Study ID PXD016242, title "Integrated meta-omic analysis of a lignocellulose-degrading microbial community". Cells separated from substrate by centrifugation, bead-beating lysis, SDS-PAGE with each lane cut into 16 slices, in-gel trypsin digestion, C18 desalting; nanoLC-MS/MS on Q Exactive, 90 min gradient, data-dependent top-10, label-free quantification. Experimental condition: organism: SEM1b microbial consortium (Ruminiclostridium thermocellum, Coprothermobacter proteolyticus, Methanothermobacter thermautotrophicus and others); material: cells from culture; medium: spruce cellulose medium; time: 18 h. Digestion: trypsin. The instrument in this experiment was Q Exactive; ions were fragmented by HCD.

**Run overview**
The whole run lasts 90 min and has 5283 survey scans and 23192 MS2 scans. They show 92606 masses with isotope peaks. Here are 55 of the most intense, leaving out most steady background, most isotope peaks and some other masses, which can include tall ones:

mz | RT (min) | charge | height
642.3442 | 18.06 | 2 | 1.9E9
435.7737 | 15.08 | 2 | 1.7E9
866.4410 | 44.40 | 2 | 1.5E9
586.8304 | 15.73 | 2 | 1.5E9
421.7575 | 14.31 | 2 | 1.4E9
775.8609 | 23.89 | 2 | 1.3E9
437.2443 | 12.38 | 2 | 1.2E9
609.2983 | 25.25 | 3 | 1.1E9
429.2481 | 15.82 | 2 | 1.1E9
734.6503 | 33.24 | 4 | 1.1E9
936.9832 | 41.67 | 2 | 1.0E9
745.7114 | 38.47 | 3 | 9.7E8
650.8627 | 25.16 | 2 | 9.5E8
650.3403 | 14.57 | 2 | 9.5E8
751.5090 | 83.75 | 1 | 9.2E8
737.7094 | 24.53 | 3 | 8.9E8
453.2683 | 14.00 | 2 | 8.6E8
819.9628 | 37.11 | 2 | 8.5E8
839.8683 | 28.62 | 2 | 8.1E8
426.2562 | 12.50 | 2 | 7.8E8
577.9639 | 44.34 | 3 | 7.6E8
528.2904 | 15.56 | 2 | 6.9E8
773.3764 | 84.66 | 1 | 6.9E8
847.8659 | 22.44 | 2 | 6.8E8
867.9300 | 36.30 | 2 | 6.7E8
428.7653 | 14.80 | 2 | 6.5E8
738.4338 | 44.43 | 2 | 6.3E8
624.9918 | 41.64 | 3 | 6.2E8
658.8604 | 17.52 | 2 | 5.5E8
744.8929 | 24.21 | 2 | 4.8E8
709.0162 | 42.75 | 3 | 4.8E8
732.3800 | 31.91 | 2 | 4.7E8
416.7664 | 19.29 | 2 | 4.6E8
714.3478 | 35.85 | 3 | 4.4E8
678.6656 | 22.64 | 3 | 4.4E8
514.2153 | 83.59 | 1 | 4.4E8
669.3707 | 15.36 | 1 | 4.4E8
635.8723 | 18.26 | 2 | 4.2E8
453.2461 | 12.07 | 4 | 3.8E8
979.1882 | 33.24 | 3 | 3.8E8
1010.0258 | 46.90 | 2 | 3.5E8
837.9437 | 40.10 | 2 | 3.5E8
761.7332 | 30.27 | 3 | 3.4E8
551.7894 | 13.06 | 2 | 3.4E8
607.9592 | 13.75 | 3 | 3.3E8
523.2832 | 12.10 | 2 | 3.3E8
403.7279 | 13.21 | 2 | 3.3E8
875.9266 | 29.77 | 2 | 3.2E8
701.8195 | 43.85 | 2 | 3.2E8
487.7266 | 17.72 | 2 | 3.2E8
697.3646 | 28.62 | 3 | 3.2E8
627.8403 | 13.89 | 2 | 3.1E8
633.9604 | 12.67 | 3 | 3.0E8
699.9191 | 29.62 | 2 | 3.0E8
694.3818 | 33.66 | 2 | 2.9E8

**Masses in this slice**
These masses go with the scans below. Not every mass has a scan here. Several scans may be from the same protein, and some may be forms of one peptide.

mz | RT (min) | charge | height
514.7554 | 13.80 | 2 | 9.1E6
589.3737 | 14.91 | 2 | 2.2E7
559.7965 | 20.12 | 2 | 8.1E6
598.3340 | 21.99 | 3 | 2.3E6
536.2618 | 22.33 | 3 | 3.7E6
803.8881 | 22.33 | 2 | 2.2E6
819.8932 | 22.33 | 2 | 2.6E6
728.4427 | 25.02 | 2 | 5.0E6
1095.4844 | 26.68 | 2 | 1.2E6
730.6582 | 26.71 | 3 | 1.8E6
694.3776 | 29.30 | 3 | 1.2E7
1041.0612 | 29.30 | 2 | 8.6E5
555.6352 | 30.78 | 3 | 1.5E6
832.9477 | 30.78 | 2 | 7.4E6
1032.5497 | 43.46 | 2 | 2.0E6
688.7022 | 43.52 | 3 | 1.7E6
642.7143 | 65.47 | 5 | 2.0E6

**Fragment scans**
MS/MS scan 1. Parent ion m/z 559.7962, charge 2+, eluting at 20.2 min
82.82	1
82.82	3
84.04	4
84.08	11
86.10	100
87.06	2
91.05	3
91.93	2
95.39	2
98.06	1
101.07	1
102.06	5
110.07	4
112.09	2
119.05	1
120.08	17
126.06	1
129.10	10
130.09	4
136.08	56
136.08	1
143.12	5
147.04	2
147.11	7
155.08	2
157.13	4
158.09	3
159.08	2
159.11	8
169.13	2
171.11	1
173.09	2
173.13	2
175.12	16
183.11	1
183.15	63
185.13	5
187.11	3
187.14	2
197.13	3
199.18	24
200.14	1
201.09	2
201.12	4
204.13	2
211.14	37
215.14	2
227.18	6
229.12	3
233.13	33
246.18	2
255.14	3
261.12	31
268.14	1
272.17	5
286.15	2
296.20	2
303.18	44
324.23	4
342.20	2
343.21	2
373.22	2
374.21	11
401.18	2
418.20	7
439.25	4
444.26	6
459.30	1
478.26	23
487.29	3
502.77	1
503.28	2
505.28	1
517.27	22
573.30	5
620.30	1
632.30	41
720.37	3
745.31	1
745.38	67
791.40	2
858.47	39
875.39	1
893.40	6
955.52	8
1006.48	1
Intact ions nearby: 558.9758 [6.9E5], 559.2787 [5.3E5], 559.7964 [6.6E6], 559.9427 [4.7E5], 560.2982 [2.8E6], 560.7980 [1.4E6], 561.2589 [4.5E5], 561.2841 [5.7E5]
Sequences that fit:
1. YPIIDVDGAR (secure)
Source protein: Phosphomannomutase/phosphoglucomutase (algC, F4LW67, Tepidanaerobacter acetatoxydans)
Matched peaks:
- 175.12: y1
- 303.18: y3
- 418.20: y4
- 517.27: y5
- 632.30: y6
- 745.38: y7
- 858.47: y8
- 955.52: y9
- 478.26: y9++
- 261.12: b2
- 374.21: b3
- 487.29: b4
- 158.09: y1-NH3
- 286.15: y3-NH3
- 401.18: y4-NH3
- 233.13: a2
- 459.30: a4
- 183.15: internal PI-CO
- 199.18: internal II-CO
- 201.12: internal ID-CO
- 211.14: internal PI
- 227.18: internal II
- 229.12: internal ID
- 324.23: internal PII
- 342.20: internal IID
- 439.25: internal PIID
- 86.10: immonium L/I
- 112.09: immonium R-NH3
- 136.08: immonium Y

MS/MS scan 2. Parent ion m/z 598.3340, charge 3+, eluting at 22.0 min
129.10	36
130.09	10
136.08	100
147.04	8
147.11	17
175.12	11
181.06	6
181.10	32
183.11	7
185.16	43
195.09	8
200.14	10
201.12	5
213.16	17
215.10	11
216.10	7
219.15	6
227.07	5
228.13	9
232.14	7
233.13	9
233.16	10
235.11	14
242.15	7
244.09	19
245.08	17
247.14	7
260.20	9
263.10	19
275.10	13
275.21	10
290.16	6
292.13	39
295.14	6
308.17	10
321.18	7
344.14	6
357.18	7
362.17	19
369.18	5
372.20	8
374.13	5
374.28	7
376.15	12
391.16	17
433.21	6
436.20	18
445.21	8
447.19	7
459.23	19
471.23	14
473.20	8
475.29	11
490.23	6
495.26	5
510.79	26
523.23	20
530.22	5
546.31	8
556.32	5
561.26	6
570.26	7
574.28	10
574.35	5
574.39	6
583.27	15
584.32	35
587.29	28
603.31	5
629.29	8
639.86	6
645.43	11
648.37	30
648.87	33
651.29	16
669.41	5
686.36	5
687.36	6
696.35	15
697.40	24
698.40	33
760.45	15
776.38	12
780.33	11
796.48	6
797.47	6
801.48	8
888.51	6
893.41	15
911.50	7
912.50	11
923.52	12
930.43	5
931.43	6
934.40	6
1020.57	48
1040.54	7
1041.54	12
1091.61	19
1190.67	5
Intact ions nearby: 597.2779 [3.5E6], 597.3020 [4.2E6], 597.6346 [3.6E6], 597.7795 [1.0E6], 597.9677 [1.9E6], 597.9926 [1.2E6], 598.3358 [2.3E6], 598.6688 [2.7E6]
Sequences that fit:
1. VLQDFVAPYDATVVKK (secure)
Source protein: Glutamyl-tRNA(Gln) amidotransferase subunit A (gatA, B5Y6V0, Coprothermobacter proteolyticus)
Matched peaks:
- 147.11: y1
- 275.21: y2
- 374.28: y3
- 574.39: y5
- 645.43: y6
- 760.45: y7
- 923.52: y8
- 1020.57: y9
- 510.79: y9++
- 1091.61: y10
- 546.31: y10++
- 1190.67: y11
- 213.16: b2
- 603.31: b5
- 129.10: y1-H2O
- 130.09: y1-NH3
- 185.16: a2
- 357.18: internal LQD
- 362.17: internal DFV
- 376.15: internal PYD
- 391.16: internal QDF
- 433.21: internal DFVA
- 447.19: internal APYD
- 490.23: internal QDFV
- 136.08: immonium Y
Apparently also in the isolation window: HGIYLIVDEVQSGM[Oxidation]GR [z=3] - y1 175.12, b2 195.09, y2 232.14, b3 308.17, y4 436.20, b4 471.23, y5 523.23, b5 584.32, y6 651.29, b6 697.40, b8 911.50, b9 1040.54

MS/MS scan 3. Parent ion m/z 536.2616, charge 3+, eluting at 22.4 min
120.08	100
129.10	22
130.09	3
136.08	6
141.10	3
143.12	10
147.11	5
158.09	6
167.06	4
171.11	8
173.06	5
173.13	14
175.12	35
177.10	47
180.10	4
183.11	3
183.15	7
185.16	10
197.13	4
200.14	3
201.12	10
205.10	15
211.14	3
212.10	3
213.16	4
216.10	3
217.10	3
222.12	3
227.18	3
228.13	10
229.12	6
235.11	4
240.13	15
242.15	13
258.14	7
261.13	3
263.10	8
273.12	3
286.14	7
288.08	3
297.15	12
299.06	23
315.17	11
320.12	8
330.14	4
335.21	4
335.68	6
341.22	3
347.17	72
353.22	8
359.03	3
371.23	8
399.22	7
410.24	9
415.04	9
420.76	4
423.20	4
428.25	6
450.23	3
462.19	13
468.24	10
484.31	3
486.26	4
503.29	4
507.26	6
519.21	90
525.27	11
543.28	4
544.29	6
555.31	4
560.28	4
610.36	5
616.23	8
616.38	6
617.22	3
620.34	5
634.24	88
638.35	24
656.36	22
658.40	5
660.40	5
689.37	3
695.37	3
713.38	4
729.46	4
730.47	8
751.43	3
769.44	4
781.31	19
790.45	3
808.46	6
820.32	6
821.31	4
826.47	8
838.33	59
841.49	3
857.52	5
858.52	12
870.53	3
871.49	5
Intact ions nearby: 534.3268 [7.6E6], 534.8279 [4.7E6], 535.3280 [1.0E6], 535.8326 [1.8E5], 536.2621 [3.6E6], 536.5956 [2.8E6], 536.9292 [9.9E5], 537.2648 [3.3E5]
Sequences that fit:
1. EKLDLGIGFDGDGDR (probable)
2. EKLDGLIGFDGDGDR (outside chance)
Source protein: Phosphomannomutase/phosphoglucomutase (algC, F4LW67, Tepidanaerobacter acetatoxydans)
Matched peaks under the best match:
- 175.12: y1
- 347.17: y3
- 462.19: y4
- 519.21: y5
- 634.24: y6
- 781.31: y7
- 838.33: y8
- 258.14: b2
- 371.23: b3
- 656.36: b6
- 769.44: b7
- 826.47: b8
- 158.09: y1-NH3
- 273.12: y2-NH3
- 330.14: y3-NH3
- 616.23: y6-H2O
- 617.22: y6-NH3
- 820.32: y8-H2O
- 821.31: y8-NH3
- 240.13: b2-H2O
- 353.22: b3-H2O
- 468.24: b4-H2O
- 638.35: b6-H2O
- 751.43: b7-H2O
- 808.46: b8-H2O
- 143.12: internal LG-CO
- 171.11: internal LG
- 173.06: internal DG
- 177.10: internal GF-CO
- 201.12: internal LD-CO
- 205.10: internal GF
- 228.13: internal GIG
- 229.12: internal LD
- 235.11: internal FD-CO
- 263.10: internal FD
- 286.14: internal DLG
- 288.08: internal DGD
- 320.12: internal GFD
- 341.22: internal LGIG
- 399.22: internal LDLG
- 120.08: immonium F

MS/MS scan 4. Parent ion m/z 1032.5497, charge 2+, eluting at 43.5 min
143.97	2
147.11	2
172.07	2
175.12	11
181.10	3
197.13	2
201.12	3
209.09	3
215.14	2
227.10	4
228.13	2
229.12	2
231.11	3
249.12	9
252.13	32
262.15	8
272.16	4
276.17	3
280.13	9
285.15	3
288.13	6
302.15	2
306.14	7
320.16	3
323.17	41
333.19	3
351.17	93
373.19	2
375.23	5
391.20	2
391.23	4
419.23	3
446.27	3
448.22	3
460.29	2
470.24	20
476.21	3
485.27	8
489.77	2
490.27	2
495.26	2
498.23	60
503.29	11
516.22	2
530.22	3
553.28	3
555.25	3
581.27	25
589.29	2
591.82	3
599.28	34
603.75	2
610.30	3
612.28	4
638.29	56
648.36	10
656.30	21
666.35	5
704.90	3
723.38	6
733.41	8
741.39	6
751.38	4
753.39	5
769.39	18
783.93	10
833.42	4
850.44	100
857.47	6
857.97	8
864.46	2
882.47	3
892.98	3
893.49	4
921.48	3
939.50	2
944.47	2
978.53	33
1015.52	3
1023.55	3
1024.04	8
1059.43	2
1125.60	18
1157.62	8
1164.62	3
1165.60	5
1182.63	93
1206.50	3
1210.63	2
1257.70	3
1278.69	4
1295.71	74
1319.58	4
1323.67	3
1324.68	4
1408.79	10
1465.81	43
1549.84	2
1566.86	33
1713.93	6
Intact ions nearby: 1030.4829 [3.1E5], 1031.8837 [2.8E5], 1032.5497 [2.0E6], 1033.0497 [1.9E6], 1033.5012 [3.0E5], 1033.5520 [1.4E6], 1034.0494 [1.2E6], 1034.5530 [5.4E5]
Sequences that fit:
1. [Gln->pyro-Glu]-QPAAFTGIIGFKPSYGAISR (secure)
Source protein: Glutamyl-tRNA(Gln) amidotransferase subunit A (gatA, B5Y6V0, Coprothermobacter proteolyticus)
Matched peaks:
- 175.12: y1
- 262.15: y2
- 375.23: y3
- 446.27: y4
- 503.29: y5
- 666.35: y6
- 753.39: y7
- 850.44: y8
- 978.53: y9
- 1125.60: y10
- 1182.63: y11
- 591.82: y11++
- 1295.71: y12
- 648.36: y12++
- 1408.79: y13
- 704.90: y13++
- 1465.81: y14
- 733.41: y14++
- 1566.86: y15
- 783.93: y15++
- 1713.93: y16
- 857.47: y16++
- 892.98: y17++
- 209.09: b2
- 280.13: b3
- 351.17: b4
- 498.23: b5
- 599.28: b6
- 656.30: b7
- 769.39: b8
- 882.47: b9
- 939.50: b10
- 833.42: y8-NH3
- 1164.62: y11-H2O
- 1165.60: y11-NH3
- 1278.69: y12-NH3
- 1549.84: y15-NH3
- 581.27: b6-H2O
- 638.29: b7-H2O
- 751.38: b8-H2O
- 864.46: b9-H2O
- 921.48: b10-H2O
- 181.10: a2
- 252.13: a3
- 323.17: a4
- 470.24: a5
- 741.39: a8
- 1023.55: prec-H2O++
- 201.12: internal IS
- 231.11: internal FT-H2O
- 249.12: internal FT
- 272.16: internal TGI
- 276.17: internal FK
- 288.13: internal FTG-H2O
- 302.15: internal AFT-H2O
- 306.14: internal FTG
- 320.16: internal AFT
- 333.19: internal GFK
- 391.20: internal AAFT
- 419.23: internal FTGI
- 476.21: internal PSYGA
- 589.29: internal PSYGAI
- 857.97: y16++ 13C
- 893.49: y17++ 13C
- 1024.04: prec-H2O++ 13C

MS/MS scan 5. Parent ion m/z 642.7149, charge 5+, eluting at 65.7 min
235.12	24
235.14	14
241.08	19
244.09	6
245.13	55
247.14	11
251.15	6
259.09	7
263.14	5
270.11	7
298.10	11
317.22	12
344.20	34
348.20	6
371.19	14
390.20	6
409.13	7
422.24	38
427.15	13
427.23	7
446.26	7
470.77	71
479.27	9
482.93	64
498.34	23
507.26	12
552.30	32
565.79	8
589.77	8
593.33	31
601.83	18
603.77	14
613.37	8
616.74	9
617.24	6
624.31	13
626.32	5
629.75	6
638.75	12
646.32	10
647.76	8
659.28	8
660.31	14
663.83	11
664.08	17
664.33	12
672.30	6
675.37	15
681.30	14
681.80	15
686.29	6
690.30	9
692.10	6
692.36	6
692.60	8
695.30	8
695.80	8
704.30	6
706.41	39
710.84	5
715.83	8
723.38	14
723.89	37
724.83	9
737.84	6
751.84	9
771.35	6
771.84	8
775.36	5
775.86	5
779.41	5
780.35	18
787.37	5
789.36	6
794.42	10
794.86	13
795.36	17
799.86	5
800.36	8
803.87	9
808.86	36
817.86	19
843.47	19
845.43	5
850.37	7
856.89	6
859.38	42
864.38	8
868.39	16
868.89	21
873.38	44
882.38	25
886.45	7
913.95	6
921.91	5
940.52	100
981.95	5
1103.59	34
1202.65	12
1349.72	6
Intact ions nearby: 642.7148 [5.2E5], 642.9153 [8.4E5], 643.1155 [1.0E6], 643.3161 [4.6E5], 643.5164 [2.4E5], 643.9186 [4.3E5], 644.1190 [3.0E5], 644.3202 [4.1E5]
Sequences that fit: not identified

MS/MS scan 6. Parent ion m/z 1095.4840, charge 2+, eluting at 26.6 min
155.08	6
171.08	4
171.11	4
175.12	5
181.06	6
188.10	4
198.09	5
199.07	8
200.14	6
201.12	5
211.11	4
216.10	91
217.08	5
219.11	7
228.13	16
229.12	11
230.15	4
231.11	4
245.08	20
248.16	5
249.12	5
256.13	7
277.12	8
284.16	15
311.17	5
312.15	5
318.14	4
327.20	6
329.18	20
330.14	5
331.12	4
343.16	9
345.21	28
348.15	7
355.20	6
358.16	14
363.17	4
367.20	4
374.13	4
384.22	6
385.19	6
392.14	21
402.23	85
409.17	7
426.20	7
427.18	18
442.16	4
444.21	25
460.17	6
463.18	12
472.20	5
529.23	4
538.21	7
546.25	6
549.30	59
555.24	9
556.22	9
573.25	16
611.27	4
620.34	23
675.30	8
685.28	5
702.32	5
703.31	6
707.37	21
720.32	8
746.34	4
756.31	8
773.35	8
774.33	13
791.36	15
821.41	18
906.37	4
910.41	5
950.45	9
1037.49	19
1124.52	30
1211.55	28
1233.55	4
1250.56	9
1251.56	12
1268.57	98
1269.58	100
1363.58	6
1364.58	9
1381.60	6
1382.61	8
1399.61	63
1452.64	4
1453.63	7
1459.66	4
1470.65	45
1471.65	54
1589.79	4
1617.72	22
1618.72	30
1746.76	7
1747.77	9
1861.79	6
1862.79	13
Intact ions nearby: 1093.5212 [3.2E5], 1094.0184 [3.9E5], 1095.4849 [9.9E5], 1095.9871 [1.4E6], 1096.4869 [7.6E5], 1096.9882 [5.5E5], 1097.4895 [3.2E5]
Sequences that fit:
1. TNLDEFAMGSSSENSAFGPTK (secure)
Source protein: Glutamyl-tRNA(Gln) amidotransferase subunit A (gatA, B5Y6V0, Coprothermobacter proteolyticus)
Matched peaks:
- 248.16: y2
- 345.21: y3
- 402.23: y4
- 549.30: y5
- 620.34: y6
- 707.37: y7
- 821.41: y8
- 950.45: y9
- 1037.49: y10
- 1124.52: y11
- 1211.55: y12
- 1268.57: y13
- 1399.61: y14
- 1470.65: y15
- 1617.72: y16
- 1746.76: y17
- 1861.79: y18
- 216.10: b2
- 329.18: b3
- 444.21: b4
- 573.25: b5
- 720.32: b6
- 791.36: b7
- 230.15: y2-H2O
- 327.20: y3-H2O
- 384.22: y4-H2O
- 1250.56: y13-H2O
- 1381.60: y14-H2O
- 1452.64: y15-H2O
- 1453.63: y15-NH3
- 198.09: b2-H2O
- 199.07: b2-NH3
- 311.17: b3-H2O
- 312.15: b3-NH3
- 426.20: b4-H2O
- 427.18: b4-NH3
- 555.24: b5-H2O
- 556.22: b5-NH3
- 773.35: b7-H2O
- 774.33: b7-NH3
- 188.10: a2
- 155.08: internal GP
- 200.14: internal NL-CO
- 201.12: internal LD-CO
- 217.08: internal SE
- 219.11: internal FA
- 228.13: internal NL
- 229.12: internal LD
- 245.08: internal DE
- 249.12: internal EF-CO
- 256.13: internal GPT
- 277.12: internal EF
- 330.14: internal EFA-H2O
- 331.12: internal SEN
- 343.16: internal NLD
- 348.15: internal EFA
- 358.16: internal LDE
- 363.17: internal SAFG
- 374.13: internal DEF-H2O
- 392.14: internal DEF
- 463.18: internal DEFA
- 472.20: internal NLDE
- 1251.56: y13-H2O 13C
- 1269.58: y13 13C
- 1382.61: y14-H2O 13C
- 1471.65: y15 13C
- 1618.72: y16 13C
- 1747.77: y17 13C

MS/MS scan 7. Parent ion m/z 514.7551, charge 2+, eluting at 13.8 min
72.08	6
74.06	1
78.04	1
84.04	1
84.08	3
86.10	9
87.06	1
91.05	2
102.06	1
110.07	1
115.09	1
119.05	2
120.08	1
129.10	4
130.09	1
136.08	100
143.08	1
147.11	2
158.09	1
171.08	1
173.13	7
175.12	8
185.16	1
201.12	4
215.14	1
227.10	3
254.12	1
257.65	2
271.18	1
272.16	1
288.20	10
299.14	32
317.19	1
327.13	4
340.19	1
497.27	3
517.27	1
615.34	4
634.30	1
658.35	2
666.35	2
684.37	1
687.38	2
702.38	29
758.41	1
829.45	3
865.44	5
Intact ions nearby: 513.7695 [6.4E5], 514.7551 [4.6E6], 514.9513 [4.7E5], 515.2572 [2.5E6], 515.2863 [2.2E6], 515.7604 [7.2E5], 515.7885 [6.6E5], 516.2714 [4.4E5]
Sequences that fit:
1. YYSTPELR (secure)
Source protein: Phosphomannomutase/phosphoglucomutase (algC, F4LW67, Tepidanaerobacter acetatoxydans)
Matched peaks:
- 175.12: y1
- 288.20: y2
- 257.65: y4++
- 615.34: y5
- 702.38: y6
- 865.44: y7
- 327.13: b2
- 158.09: y1-NH3
- 271.18: y2-NH3
- 497.27: y4-NH3
- 684.37: y6-H2O
- 299.14: a2
- 227.10: internal PE
- 340.19: internal PEL
- 74.06: immonium T
- 84.04: immonium E-H2O
- 86.10: immonium L/I
- 102.06: immonium E
- 136.08: immonium Y
Apparently also in the isolation window: TVAAAVAEAAR [z=2] - b2 201.12, b3 272.16, y3 317.19, y5 517.27, y7 687.38, y8 758.41, y9 829.45

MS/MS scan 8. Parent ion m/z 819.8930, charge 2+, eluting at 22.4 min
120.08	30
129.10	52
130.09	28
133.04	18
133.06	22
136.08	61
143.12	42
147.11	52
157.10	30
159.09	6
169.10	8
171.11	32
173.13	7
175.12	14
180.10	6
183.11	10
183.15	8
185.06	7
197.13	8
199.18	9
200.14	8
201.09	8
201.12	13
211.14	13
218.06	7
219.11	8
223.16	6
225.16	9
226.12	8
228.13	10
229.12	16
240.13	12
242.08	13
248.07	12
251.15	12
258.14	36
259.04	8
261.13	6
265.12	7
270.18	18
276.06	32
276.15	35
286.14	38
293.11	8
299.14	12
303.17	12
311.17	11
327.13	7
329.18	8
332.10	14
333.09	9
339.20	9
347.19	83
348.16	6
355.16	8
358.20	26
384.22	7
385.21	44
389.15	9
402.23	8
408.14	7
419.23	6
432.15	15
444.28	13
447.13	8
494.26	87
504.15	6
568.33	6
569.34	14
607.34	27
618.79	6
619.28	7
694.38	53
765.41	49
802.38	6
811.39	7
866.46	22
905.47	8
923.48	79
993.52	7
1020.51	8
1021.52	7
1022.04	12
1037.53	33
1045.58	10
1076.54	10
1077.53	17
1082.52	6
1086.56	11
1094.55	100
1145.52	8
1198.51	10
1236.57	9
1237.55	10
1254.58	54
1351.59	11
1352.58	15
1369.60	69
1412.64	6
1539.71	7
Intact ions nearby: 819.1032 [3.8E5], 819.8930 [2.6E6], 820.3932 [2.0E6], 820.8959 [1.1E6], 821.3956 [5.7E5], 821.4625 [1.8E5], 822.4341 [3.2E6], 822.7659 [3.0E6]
Sequences that fit:
1. VGIDC[Carbamidomethyl]GNGTASLFAEK (secure)
Source protein: Phosphomannomutase/phosphoglucomutase (algC, F4LW67, Tepidanaerobacter acetatoxydans)
Matched peaks:
- 147.11: y1
- 276.15: y2
- 347.19: y3
- 494.26: y4
- 607.34: y5
- 694.38: y6
- 765.41: y7
- 866.46: y8
- 923.48: y9
- 1037.53: y10
- 1094.55: y11
- 1254.58: y12
- 1369.60: y13
- 1539.71: y15
- 157.10: b2
- 270.18: b3
- 385.21: b4
- 1145.52: b12
- 130.09: y1-NH3
- 258.14: y2-H2O
- 329.18: y3-H2O
- 905.47: y9-H2O
- 1020.51: y10-NH3
- 1076.54: y11-H2O
- 1077.53: y11-NH3
- 1236.57: y12-H2O
- 1237.55: y12-NH3
- 618.79: y12-H2O++
- 619.28: y12-NH3++
- 1351.59: y13-H2O
- 1352.58: y13-NH3
- 129.10: a2
- 811.39: prec-NH3++
- 143.12: internal GI-CO
- 171.11: internal GI
- 173.13: internal SL-CO
- 183.11: internal SL-H2O
- 201.09: internal AE
- 201.12: internal SL
- 218.06: internal C[Carbamidomethyl]G
- 219.11: internal FA
- 229.12: internal ID
- 248.07: internal DC[Carbamidomethyl]-CO
- 276.06: internal DC[Carbamidomethyl]
- 286.14: internal GID
- 332.10: internal C[Carbamidomethyl]GN
- 333.09: internal DC[Carbamidomethyl]G
- 348.16: internal FAE
- 389.15: internal IDC[Carbamidomethyl]
- 419.23: internal ASLF
- 447.13: internal DC[Carbamidomethyl]GN
- 120.08: immonium F
- 133.04: immonium C(cam)

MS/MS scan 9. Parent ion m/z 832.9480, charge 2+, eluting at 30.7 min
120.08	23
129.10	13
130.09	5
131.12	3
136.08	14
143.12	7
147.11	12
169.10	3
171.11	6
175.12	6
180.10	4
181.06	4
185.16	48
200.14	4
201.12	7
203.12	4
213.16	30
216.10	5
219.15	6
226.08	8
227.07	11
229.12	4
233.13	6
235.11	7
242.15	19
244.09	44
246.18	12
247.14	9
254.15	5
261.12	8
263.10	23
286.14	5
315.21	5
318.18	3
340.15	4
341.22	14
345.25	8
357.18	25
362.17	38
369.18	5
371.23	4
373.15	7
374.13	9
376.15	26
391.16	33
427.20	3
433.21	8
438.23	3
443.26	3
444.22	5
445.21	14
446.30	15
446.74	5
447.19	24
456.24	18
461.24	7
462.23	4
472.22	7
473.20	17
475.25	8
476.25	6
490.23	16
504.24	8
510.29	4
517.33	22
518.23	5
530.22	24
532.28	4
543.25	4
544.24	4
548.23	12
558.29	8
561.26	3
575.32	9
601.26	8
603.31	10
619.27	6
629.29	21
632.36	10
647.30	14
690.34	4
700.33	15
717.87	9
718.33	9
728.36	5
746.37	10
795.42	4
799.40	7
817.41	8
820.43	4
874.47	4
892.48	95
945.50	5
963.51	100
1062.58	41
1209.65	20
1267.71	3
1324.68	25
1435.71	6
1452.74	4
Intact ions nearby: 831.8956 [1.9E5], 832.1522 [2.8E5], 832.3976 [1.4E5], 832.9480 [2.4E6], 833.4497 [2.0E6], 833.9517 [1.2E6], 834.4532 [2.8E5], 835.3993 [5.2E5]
Relative to scan 2, the neutral mass is about 128.10 Da lighter. Shared peaks include scan 2's b2, b5 and y1. Moved by the same mass: that scan's y3 to 246.18 (y2 here), y5 to 446.30 (y4 here), y6 to 517.33 (y5 here), y7 to 632.36 (y6 here), y8 to 795.42 (y7 here).
Sequences that fit:
1. VLQDFVAPYDATVVK (secure)
Source protein: Glutamyl-tRNA(Gln) amidotransferase subunit A (gatA, B5Y6V0, Coprothermobacter proteolyticus)
Matched peaks:
- 147.11: y1
- 246.18: y2
- 345.25: y3
- 446.30: y4
- 517.33: y5
- 632.36: y6
- 795.42: y7
- 892.48: y8
- 446.74: y8++
- 963.51: y9
- 1062.58: y10
- 1209.65: y11
- 1324.68: y12
- 1452.74: y13
- 213.16: b2
- 341.22: b3
- 456.24: b4
- 603.31: b5
- 129.10: y1-H2O
- 130.09: y1-NH3
- 874.47: y8-H2O
- 945.50: y9-H2O
- 1435.71: y13-NH3
- 717.87: y13-H2O++
- 438.23: b4-H2O
- 185.16: a2
- 575.32: a5
- 143.12: internal VA-CO
- 169.10: internal AP
- 171.11: internal VA
- 201.12: internal TV
- 216.10: internal QD-CO
- 219.15: internal FV-CO
- 233.13: internal PY-CO
- 235.11: internal DF-CO
- 242.15: internal LQ
- 244.09: internal QD
- 247.14: internal FV
- 261.12: internal PY
- 263.10: internal DF
- 318.18: internal FVA
- 357.18: internal LQD
- 362.17: internal DFV
- 371.23: internal ATVV
- 376.15: internal PYD
- 391.16: internal QDF
- 433.21: internal DFVA
- 447.19: internal APYD
- 490.23: internal QDFV
- 504.24: internal LQDF
- 548.23: internal PYDAT
- 647.30: internal PYDATV
- 120.08: immonium F
- 136.08: immonium Y

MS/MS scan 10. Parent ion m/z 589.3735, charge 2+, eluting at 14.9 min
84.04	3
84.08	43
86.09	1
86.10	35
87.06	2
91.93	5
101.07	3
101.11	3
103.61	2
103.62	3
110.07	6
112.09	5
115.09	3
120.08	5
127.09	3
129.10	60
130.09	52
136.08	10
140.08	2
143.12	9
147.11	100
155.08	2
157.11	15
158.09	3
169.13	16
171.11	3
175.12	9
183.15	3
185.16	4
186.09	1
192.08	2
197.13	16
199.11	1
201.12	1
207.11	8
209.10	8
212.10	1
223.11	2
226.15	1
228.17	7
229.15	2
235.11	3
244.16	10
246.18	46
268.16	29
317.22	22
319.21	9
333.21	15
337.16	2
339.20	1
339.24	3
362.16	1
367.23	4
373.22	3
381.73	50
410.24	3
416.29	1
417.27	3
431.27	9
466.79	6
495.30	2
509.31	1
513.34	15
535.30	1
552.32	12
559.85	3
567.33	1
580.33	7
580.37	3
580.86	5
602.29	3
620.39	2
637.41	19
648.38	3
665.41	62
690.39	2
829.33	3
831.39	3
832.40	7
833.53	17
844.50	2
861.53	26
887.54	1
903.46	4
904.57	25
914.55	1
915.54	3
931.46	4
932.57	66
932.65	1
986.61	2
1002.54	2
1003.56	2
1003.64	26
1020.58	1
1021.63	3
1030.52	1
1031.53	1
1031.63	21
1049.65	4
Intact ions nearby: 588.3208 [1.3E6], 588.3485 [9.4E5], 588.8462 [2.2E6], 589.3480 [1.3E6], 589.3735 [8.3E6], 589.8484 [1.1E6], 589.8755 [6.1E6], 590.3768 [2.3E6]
Sequences that fit:
1. RPLQGIPVAVK (secure)
Source protein: Glutamyl-tRNA(Gln) amidotransferase subunit A (gatA, B5Y6V0, Coprothermobacter proteolyticus)
Matched peaks:
- 147.11: y1
- 246.18: y2
- 317.22: y3
- 416.29: y4
- 513.34: y5
- 1021.63: y10
- 495.30: b4
- 552.32: b5
- 665.41: b6
- 333.21: b6++
- 381.73: b7++
- 861.53: b8
- 431.27: b8++
- 932.57: b9
- 466.79: b9++
- 1031.63: b10
- 129.10: y1-H2O
- 130.09: y1-NH3
- 228.17: y2-H2O
- 229.15: y2-NH3
- 535.30: b5-NH3
- 648.38: b6-NH3
- 373.22: b7-NH3++
- 844.50: b8-NH3
- 914.55: b9-H2O
- 915.54: b9-NH3
- 637.41: a6
- 833.53: a8
- 904.57: a9
- 1003.64: a10
- 580.37: prec-H2O++
- 580.86: prec-NH3++
- 143.12: internal GI-CO
- 158.09: internal QG-CO
- 169.13: internal PV-CO
- 171.11: internal GI
- 186.09: internal QG
- 197.13: internal PV
- 268.16: internal GIP
- 339.20: internal PLQ
- 367.23: internal GIPV
- 509.31: internal PLQGI
- 84.04: immonium Q-NH3
- 84.08: immonium K-NH3
- 86.10: immonium L/I
- 101.07: immonium Q
- 101.11: immonium K
- 112.09: immonium R-NH3

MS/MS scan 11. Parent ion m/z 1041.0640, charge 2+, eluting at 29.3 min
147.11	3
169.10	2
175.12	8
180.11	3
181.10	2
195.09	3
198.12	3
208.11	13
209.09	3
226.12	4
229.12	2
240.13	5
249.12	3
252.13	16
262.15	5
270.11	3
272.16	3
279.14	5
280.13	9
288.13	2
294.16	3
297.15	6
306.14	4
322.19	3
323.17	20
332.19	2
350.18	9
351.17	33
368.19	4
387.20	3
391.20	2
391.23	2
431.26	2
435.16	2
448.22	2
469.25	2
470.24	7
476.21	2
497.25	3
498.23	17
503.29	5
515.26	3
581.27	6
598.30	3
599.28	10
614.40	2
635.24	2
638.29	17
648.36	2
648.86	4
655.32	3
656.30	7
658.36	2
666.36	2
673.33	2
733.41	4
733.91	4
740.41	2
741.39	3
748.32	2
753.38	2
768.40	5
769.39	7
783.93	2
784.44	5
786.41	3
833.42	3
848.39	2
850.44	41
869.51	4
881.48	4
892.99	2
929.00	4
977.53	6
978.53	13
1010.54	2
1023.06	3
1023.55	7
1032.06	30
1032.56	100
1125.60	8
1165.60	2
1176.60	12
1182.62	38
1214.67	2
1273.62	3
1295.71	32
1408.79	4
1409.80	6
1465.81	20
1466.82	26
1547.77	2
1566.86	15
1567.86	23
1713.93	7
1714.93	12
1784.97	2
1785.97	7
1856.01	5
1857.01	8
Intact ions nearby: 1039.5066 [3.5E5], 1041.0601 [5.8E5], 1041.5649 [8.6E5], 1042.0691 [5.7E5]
Against scan 4, this peptide measures about 17.03 Da heavier. Shared peaks include scan 4's y12++, y13, y14, y14++, y15, y15++, y16 and y17++. Shifted by that mass: that scan's b2 to 226.12, b3 to 297.15, b4 to 368.19, b5 to 515.26, b7 to 673.33.
Sequences that fit:
1. QPAAFTGIIGFKPSYGAISR (secure)
Source protein: Glutamyl-tRNA(Gln) amidotransferase subunit A (gatA, B5Y6V0, Coprothermobacter proteolyticus)
Matched peaks:
- 175.12: y1
- 262.15: y2
- 503.29: y5
- 666.36: y6
- 753.38: y7
- 850.44: y8
- 978.53: y9
- 1125.60: y10
- 1182.62: y11
- 1295.71: y12
- 648.36: y12++
- 1408.79: y13
- 1465.81: y14
- 733.41: y14++
- 1566.86: y15
- 783.93: y15++
- 1713.93: y16
- 1784.97: y17
- 892.99: y17++
- 1856.01: y18
- 226.12: b2
- 297.15: b3
- 368.19: b4
- 515.26: b5
- 673.33: b7
- 786.41: b8
- 833.42: y8-NH3
- 1165.60: y11-NH3
- 208.11: b2-H2O
- 209.09: b2-NH3
- 279.14: b3-H2O
- 280.13: b3-NH3
- 350.18: b4-H2O
- 351.17: b4-NH3
- 497.25: b5-H2O
- 498.23: b5-NH3
- 598.30: b6-H2O
- 599.28: b6-NH3
- 655.32: b7-H2O
- 656.30: b7-NH3
- 768.40: b8-H2O
- 769.39: b8-NH3
- 881.48: b9-H2O
- 198.12: a2
- 1032.06: prec-H2O++
- 1032.56: prec-NH3++
- 169.10: internal PA
- 240.13: internal PAA
- 249.12: internal FT
- 272.16: internal TGI
- 288.13: internal FTG-H2O
- 306.14: internal FTG
- 387.20: internal PAAF
- 391.20: internal AAFT
- 431.26: internal IIGF
- 476.21: internal PSYGA
- 733.91: y14++ 13C
- 784.44: y15++ 13C
- 1409.80: y13 13C
- 1466.82: y14 13C
- 1567.86: y15 13C
- 1714.93: y16 13C
- 1857.01: y18 13C

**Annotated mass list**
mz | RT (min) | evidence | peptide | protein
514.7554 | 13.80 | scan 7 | YYSTPELR | algC
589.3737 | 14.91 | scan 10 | RPLQGIPVAVK | gatA
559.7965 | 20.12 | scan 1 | YPIIDVDGAR | algC
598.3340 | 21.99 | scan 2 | VLQDFVAPYDATVVKK | gatA
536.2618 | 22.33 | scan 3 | EKLDLGIGFDGDGDR | algC
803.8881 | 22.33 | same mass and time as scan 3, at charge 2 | EKLDLGIGFDGDGDR | algC
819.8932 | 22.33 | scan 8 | VGIDC[Carbamidomethyl]GNGTASLFAEK | algC
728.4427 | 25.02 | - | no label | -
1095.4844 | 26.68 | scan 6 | TNLDEFAMGSSSENSAFGPTK | gatA
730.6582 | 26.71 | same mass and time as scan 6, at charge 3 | TNLDEFAMGSSSENSAFGPTK | gatA
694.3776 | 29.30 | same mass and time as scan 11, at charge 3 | QPAAFTGIIGFKPSYGAISR | gatA
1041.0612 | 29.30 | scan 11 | QPAAFTGIIGFKPSYGAISR | gatA
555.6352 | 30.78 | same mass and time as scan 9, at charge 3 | VLQDFVAPYDATVVK | gatA
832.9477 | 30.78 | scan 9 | VLQDFVAPYDATVVK | gatA
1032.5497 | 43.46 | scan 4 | [Gln->pyro-Glu]-QPAAFTGIIGFKPSYGAISR | gatA
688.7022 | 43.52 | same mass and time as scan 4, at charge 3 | [Gln->pyro-Glu]-QPAAFTGIIGFKPSYGAISR | gatA
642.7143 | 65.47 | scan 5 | no label | -

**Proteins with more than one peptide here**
- Scans 1, 3, 7 and 8: 4 peptides of Phosphomannomutase/phosphoglucomutase (algC, F4LW67, Tepidanaerobacter acetatoxydans). These scans cover residues 169-184, 227-241, 364-371 and 394-403 of its 451 residues.
- Scans 2, 4, 6, 9, 10 and 11: 5 peptides of Glutamyl-tRNA(Gln) amidotransferase subunit A (gatA, B5Y6V0, Coprothermobacter proteolyticus). These scans cover residues 63-73, 89-104, 116-136 and 175-194 of its 464 residues.